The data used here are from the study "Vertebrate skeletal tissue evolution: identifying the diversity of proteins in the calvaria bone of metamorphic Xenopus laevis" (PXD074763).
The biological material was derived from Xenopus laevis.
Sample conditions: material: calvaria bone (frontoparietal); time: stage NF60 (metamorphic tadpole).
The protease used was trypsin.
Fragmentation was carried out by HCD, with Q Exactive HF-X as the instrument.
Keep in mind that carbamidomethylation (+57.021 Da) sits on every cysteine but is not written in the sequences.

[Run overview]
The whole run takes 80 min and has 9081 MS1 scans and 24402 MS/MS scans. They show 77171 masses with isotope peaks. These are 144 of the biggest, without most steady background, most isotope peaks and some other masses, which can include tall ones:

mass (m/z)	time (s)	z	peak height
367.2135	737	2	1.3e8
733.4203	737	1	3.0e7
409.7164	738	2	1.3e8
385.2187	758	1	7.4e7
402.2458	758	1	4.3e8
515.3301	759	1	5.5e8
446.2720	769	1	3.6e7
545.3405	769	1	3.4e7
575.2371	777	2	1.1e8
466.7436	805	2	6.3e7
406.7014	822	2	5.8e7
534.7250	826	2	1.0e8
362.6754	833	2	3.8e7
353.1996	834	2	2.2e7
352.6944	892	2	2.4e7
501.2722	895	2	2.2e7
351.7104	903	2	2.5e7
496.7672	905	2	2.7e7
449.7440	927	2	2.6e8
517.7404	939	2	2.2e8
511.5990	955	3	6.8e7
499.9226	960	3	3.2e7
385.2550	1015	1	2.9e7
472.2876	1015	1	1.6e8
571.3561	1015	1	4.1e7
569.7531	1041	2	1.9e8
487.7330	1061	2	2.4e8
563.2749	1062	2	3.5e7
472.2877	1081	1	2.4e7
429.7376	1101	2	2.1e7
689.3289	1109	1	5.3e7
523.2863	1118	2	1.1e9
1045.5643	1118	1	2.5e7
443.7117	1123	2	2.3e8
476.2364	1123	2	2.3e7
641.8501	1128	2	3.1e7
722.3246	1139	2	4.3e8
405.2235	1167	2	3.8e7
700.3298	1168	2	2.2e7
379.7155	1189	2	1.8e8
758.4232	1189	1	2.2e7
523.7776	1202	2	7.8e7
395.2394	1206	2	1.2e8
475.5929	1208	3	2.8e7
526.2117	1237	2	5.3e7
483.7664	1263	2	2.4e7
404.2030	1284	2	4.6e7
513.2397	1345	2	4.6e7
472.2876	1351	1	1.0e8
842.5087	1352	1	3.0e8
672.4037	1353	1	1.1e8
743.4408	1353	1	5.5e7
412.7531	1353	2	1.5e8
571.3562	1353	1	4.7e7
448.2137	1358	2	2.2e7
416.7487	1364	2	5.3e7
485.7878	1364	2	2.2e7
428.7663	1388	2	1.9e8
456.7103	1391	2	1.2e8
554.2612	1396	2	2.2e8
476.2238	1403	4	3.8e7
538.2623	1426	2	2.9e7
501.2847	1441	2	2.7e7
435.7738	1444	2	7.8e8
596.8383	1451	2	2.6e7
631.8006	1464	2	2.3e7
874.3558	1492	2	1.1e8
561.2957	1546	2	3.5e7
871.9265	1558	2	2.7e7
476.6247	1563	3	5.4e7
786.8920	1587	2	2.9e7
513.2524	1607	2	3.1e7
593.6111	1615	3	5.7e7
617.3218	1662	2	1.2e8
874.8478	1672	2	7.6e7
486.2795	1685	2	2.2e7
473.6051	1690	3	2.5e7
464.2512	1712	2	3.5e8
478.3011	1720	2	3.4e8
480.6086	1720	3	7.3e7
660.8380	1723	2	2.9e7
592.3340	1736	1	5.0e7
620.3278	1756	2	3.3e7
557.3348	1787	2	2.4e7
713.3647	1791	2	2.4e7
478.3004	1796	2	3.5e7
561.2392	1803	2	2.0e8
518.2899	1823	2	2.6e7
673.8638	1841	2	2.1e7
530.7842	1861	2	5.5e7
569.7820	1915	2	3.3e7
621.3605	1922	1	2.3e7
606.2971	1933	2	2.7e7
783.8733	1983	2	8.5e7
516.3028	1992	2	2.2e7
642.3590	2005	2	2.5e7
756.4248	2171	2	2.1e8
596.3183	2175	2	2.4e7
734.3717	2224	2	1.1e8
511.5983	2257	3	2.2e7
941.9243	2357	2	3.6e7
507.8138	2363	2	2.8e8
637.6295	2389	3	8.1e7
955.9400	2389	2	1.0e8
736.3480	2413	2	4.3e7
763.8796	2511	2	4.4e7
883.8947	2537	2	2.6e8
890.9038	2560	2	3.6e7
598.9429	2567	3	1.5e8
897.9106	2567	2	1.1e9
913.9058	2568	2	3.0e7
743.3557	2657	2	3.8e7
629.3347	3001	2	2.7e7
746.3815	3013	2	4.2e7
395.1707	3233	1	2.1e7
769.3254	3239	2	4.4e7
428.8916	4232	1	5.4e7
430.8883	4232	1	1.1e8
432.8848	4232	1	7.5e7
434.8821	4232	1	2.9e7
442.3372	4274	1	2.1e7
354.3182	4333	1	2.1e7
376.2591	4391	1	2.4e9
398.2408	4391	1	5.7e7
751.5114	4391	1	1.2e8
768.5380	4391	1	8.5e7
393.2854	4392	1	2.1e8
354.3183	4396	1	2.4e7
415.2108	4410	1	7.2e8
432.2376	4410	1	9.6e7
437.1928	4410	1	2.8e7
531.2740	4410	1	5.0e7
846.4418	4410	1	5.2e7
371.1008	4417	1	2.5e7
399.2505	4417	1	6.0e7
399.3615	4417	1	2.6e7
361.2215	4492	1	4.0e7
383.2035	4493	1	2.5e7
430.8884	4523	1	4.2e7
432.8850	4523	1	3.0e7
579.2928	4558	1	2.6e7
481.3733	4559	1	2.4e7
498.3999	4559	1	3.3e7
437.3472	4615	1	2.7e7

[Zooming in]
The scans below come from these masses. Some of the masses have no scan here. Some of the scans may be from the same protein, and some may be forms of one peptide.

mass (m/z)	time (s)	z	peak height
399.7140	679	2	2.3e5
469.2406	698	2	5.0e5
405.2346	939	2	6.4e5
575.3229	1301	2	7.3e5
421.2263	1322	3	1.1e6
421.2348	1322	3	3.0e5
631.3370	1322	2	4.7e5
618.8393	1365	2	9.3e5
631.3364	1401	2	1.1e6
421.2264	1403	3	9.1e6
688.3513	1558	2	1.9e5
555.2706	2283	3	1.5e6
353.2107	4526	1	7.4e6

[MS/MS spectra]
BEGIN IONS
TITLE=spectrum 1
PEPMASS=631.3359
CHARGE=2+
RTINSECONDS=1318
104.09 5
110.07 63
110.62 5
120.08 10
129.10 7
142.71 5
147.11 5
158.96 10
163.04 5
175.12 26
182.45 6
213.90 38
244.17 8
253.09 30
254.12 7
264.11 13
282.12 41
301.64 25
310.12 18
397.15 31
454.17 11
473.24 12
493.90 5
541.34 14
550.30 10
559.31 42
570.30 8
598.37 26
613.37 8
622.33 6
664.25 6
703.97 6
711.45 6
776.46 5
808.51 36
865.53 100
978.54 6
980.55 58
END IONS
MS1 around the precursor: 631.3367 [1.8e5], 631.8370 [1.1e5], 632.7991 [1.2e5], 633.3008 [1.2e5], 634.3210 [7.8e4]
Leading candidate: SGHN(+0.98)GPIGPVGLR
Chance of being right: 99%
Source protein: Fibrillar collagen NC1 domain-containing protein (XELAEV_18032976mg, A0A974HDI8)
Annotated peaks: 110.07: H immonium, 175.12: y1, 253.09: int. HN(+0.98), 254.12: a3, 264.11: b3-H2O, 282.12: b3, 310.12: int. GHN(+0.98), 397.15: b4, 454.17: b5, 541.34: y5, 559.31: y11^2+, 598.37: y6, 622.33: p-H2O^2+, 711.45: y7, 808.51: y8, 865.53: y9, 980.55: y10

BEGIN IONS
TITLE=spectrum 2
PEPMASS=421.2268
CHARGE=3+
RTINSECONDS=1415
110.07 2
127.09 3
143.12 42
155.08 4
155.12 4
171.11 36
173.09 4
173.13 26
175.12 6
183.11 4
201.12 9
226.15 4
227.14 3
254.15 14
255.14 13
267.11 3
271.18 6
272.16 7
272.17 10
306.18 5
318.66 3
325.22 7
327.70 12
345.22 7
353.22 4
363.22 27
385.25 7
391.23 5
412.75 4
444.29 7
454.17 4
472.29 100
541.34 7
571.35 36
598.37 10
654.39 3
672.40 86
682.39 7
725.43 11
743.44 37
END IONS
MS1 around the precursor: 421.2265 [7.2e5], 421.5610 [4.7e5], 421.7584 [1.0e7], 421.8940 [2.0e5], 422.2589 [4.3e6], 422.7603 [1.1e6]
The same neutral mass as scan 1, at another charge, but 2 min later. Recurring here: scan 1's b5, y1, y5 and y6.
Leading candidate: SGHN(+0.98)GPIGPVGLR
Chance of being right: 85%
Source protein: Fibrillar collagen NC1 domain-containing protein (XELAEV_18032976mg, A0A974HDI8)
Annotated peaks: 110.07: H immonium, 175.12: y1, 267.11: b6-H2O^2+, 271.18: y5^2+, 345.22: y3, 444.29: y4, 454.17: b5, 541.34: y5, 598.37: y6

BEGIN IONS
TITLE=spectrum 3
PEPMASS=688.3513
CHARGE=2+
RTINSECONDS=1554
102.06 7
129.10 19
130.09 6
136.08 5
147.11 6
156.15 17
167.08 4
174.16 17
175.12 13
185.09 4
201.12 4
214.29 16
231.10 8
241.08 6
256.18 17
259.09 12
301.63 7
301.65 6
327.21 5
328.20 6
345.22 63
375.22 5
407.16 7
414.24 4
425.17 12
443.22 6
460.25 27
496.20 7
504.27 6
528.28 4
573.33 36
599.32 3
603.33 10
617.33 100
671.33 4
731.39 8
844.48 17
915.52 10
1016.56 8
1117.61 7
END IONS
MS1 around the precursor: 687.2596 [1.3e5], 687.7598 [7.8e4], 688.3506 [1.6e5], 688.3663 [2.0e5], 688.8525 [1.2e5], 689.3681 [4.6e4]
Leading candidate: EETTALQVEEVK
Chance of being right: 99%
Source protein: glycogenin glucosyltransferase (XELAEV_18029833mg, A0A974CS76)
Annotated peaks: 102.06: a1, 129.10: y1-H2O, 130.09: y1-NH3, 147.11: y1, 231.10: a2, 241.08: b2-H2O, 259.09: b2, 375.22: y3, 504.27: y4, 603.33: y5, 731.39: y6, 844.48: y7, 915.52: y8, 1016.56: y9, 1117.61: y10

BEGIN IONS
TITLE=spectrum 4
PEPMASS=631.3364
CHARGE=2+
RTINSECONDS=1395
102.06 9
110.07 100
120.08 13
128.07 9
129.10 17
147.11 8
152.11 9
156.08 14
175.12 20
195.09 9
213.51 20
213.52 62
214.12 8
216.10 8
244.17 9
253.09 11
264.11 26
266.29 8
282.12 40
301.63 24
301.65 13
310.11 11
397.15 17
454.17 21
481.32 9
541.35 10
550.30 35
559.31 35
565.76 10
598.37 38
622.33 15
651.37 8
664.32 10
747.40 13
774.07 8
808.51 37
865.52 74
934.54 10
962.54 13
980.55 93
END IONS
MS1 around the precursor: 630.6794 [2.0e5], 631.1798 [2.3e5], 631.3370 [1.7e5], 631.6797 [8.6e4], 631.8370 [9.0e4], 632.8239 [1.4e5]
Same neutral mass as scan 2, in a different charge state and at about the same time. The peaks in common include scan 2's b5, y1, y5 and y6.
Leading candidate: SGHN(+0.98)GPIGPVGLR
Chance of being right: 99%
Source protein: Fibrillar collagen NC1 domain-containing protein (XELAEV_18032976mg, A0A974HDI8)
Annotated peaks: 110.07: H immonium, 175.12: y1, 195.09: int. GH, 253.09: int. HN(+0.98), 264.11: b3-H2O, 282.12: b3, 310.11: int. GHN(+0.98), 397.15: b4, 454.17: b5, 541.35: y5, 559.31: y11^2+, 598.37: y6, 622.33: p-H2O^2+, 808.51: y8, 865.52: y9, 980.55: y10

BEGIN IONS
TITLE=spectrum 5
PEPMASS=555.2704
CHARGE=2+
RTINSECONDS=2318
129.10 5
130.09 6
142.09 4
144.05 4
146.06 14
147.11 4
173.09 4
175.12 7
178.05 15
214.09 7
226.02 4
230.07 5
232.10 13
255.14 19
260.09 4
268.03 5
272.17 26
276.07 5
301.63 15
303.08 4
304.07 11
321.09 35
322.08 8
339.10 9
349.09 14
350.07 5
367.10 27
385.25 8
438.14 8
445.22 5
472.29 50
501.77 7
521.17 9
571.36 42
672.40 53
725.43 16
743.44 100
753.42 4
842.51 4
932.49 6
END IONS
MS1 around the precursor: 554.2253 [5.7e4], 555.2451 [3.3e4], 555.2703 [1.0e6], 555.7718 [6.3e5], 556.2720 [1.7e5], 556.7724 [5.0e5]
Leading candidate: unassigned

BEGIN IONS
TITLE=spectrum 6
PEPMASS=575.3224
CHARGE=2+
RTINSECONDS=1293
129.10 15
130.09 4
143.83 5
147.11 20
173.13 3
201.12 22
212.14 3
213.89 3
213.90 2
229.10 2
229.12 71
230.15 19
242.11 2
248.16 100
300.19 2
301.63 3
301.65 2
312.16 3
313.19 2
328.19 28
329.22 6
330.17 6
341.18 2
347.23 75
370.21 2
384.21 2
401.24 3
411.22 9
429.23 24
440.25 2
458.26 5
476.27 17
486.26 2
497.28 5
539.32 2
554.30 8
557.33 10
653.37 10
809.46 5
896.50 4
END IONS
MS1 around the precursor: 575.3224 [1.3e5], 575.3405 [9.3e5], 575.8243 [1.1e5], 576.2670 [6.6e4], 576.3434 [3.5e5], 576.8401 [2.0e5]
Leading candidate: VGPSGVVGPAGPR
Chance of being right: 85%
Source protein: Fibrillar collagen NC1 domain-containing protein (XELAEV_18032976mg, A0A974HDI8)
Annotated peaks: 129.10: a2, 313.19: a4, 341.18: b4, 497.28: b6, 554.30: y6, 653.37: b8, 809.46: y9, 896.50: y10

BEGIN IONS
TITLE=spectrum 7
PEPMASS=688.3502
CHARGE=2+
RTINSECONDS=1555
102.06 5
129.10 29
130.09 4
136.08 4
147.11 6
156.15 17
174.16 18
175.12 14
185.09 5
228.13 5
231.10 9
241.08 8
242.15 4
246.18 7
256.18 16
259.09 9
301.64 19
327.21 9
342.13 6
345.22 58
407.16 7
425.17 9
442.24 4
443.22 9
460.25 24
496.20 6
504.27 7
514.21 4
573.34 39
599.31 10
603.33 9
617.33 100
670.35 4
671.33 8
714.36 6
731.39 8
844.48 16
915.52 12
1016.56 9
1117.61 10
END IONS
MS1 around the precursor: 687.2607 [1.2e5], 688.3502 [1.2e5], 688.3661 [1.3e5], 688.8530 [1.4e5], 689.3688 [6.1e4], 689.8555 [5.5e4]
The same precursor as scan 3 and at about the same time. Recurring here: that scan's y1, y4, y5, y6, y7, y8, y9 and y10.
Leading candidate: EETTALQVEEVK
Chance of being right: 99%
Source protein: glycogenin glucosyltransferase (XELAEV_18029833mg, A0A974CS76)
Annotated peaks: 102.06: a1, 129.10: y1-H2O, 130.09: y1-NH3, 147.11: y1, 231.10: a2, 241.08: b2-H2O, 246.18: y2, 259.09: b2, 342.13: b3-H2O, 504.27: y4, 514.21: b5-H2O, 603.33: y5, 714.36: y6-NH3, 731.39: y6, 844.48: y7, 915.52: y8, 1016.56: y9, 1117.61: y10

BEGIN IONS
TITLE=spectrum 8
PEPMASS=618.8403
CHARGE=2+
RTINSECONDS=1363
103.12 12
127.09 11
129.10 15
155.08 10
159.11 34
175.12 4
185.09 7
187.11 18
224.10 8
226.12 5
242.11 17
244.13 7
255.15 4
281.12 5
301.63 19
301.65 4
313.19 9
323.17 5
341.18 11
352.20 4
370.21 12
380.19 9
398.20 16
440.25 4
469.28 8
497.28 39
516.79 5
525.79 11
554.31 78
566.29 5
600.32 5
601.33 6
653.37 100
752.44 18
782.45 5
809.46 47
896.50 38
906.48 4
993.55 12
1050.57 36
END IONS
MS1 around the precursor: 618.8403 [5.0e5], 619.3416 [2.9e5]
Relative to scan 6, this peptide measures about 87.04 Da heavier. Shared peaks include that scan's y6, y9 and y10.
Leading candidate: SVGPSGVVGPAGPR
Chance of being right: 99%
Source protein: Fibrillar collagen NC1 domain-containing protein (XELAEV_18032976mg, A0A974HDI8)
Annotated peaks: 127.09: int. GP-CO, 155.08: int. GP, 159.11: a2, 175.12: y1, 185.09: int. PS, 187.11: b2, 224.10: int. GPS-H2O, 226.12: b3-H2O, 242.11: int. GPS, 244.13: b3, 255.15: y2-NH3, 313.19: a4, 323.17: b4-H2O, 341.18: b4, 440.25: int. PSGVV, 497.28: y5, 516.79: y12-H2O^2+, 525.79: y12^2+, 554.31: y6, 566.29: b7-H2O, 653.37: y7, 752.44: y8, 809.46: y9, 896.50: y10, 993.55: y11, 1050.57: y12

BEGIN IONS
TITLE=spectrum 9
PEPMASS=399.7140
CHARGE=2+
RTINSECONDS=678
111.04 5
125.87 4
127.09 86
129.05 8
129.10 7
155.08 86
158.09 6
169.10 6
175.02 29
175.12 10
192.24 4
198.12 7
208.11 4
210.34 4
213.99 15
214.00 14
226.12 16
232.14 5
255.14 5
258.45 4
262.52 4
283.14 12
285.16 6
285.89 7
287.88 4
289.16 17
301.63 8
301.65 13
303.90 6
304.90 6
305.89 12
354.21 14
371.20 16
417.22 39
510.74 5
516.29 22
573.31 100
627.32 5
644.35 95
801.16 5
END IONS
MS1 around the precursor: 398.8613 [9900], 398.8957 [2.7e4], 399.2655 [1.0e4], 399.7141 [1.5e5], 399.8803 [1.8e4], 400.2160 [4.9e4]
Leading candidate: GPAGVQGGR
Chance of being right: 99%
Source protein: Fibrillar collagen NC1 domain-containing protein (XELAEV_18032976mg, A0A974HDI8)
Annotated peaks: 127.09: a2, 155.08: b2, 158.09: y1-NH3, 169.10: int. PA, 175.12: y1, 198.12: a3, 208.11: b3-H2O, 226.12: b3, 232.14: y2, 255.14: a4, 283.14: b4, 285.16: int. GVQ, 289.16: y3, 371.20: y8^2+, 417.22: y4, 516.29: y5, 573.31: y6, 627.32: y7-NH3, 644.35: y7

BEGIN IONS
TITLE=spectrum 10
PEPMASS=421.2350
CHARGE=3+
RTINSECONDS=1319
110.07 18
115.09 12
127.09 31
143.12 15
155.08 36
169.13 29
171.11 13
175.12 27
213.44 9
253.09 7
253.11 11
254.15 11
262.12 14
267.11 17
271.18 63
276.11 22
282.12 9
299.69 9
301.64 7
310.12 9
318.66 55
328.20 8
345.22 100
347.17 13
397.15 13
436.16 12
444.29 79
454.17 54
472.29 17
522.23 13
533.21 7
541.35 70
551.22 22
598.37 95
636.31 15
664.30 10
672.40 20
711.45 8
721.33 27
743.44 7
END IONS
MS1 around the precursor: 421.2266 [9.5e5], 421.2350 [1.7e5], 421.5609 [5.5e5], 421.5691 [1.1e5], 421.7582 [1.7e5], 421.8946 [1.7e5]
The same precursor as scan 2, but 2 min earlier. Shared peaks include scan 2's b5, y1, y3, y4, y5, y5^2+ and y6.
Leading candidate: SGHN(+0.98)GPIGPVGLR
Chance of being right: 90%
Source protein: Fibrillar collagen NC1 domain-containing protein (XELAEV_18032976mg, A0A974HDI8)
Annotated peaks: 110.07: H immonium, 127.09: int. GP-CO, 143.12: int. IG-CO, 155.08: int. GP, 171.11: int. IG, 175.12: y1, 253.09: int. HN(+0.98), 254.15: int. GPV, 267.11: b6-H2O^2+, 271.18: y5^2+, 276.11: b6^2+, 282.12: b3, 299.69: y6^2+, 310.12: int. GHN(+0.98), 328.20: y3-NH3, 345.22: y3, 397.15: b4, 436.16: b5-H2O, 444.29: y4, 454.17: b5, 533.21: b6-H2O, 541.35: y5, 551.22: b6, 598.37: y6, 636.31: a7, 664.30: b7, 711.45: y7, 721.33: b8

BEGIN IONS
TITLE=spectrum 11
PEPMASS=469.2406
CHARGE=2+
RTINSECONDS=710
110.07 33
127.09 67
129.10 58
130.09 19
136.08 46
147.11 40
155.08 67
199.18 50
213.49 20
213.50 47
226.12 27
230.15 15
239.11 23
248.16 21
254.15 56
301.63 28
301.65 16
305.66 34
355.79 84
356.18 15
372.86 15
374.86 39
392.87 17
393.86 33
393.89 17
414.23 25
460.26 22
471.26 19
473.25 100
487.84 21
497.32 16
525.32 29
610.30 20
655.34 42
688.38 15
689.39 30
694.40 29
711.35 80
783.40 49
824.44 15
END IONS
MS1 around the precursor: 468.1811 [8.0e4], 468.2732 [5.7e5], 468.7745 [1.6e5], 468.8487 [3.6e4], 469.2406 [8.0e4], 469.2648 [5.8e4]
Leading candidate: GPAGPSGPP(+15.99)GK
Chance of being right: 70%
Source protein: Fibrillar collagen NC1 domain-containing protein (XELAEV_18032976mg, A0A974HDI8), if the peptide is right
Annotated peaks: 127.09: a2, 129.10: y1-H2O, 130.09: y1-NH3, 147.11: y1, 155.08: b2, 226.12: b3, 414.23: y4, 471.26: y5, 655.34: y7, 783.40: y9

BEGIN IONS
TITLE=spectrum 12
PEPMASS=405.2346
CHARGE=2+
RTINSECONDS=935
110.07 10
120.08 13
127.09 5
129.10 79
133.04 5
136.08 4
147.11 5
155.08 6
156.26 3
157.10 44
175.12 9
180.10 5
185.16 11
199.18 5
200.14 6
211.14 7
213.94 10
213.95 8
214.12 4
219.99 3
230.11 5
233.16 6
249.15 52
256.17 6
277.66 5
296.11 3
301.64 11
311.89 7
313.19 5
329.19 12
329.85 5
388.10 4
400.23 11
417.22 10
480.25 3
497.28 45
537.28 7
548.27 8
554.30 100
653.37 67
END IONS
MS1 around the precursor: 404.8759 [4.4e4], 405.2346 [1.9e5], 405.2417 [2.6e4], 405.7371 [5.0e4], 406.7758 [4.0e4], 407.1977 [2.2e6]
Compared with scan 8, the neutral mass is about 427.21 Da lighter. The peaks in common include that scan's y1, y5, y6 and y7.
Leading candidate: GVVGPAGPR
Chance of being right: 99%
Source protein: Fibrillar collagen NC1 domain-containing protein (XELAEV_18032976mg, A0A974HDI8)
Annotated peaks: 127.09: int. GP-CO, 129.10: a2, 155.08: int. GP, 157.10: b2, 175.12: y1, 249.15: y5^2+, 256.17: b3, 277.66: y6^2+, 313.19: b4, 329.19: y3, 400.23: y4, 480.25: y5-NH3, 497.28: y5, 537.28: y6-NH3, 554.30: y6, 653.37: y7

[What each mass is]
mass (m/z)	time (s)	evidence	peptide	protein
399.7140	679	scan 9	GPAGVQGGR	Fibrillar collagen NC1 domain-containing protein (A0A974HDI8)
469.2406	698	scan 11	GPAGPSGPP(+15.99)GK (uncertain)	Fibrillar collagen NC1 domain-containing protein (A0A974HDI8), if the peptide is right
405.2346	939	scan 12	GVVGPAGPR	Fibrillar collagen NC1 domain-containing protein (A0A974HDI8)
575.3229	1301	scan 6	VGPSGVVGPAGPR	Fibrillar collagen NC1 domain-containing protein (A0A974HDI8)
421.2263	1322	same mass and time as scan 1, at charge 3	SGHN(+0.98)GPIGPVGLR	Fibrillar collagen NC1 domain-containing protein (A0A974HDI8)
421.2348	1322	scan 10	SGHN(+0.98)GPIGPVGLR	Fibrillar collagen NC1 domain-containing protein (A0A974HDI8)
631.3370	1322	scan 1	SGHN(+0.98)GPIGPVGLR	Fibrillar collagen NC1 domain-containing protein (A0A974HDI8)
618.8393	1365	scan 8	SVGPSGVVGPAGPR	Fibrillar collagen NC1 domain-containing protein (A0A974HDI8)
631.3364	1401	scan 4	SGHN(+0.98)GPIGPVGLR	Fibrillar collagen NC1 domain-containing protein (A0A974HDI8)
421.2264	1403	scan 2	SGHN(+0.98)GPIGPVGLR	Fibrillar collagen NC1 domain-containing protein (A0A974HDI8)
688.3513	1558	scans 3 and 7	EETTALQVEEVK	glycogenin glucosyltransferase (A0A974CS76)
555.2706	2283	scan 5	no label	-
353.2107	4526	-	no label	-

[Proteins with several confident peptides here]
- Scans 1, 2, 4, 6, 8, 9, 10 and 12: 5 peptides of Fibrillar collagen NC1 domain-containing protein (XELAEV_18032976mg, A0A974HDI8). These scans cover residues 991-1013 and 1076-1088 of its 1371 residues. Scan 11 may belong here too.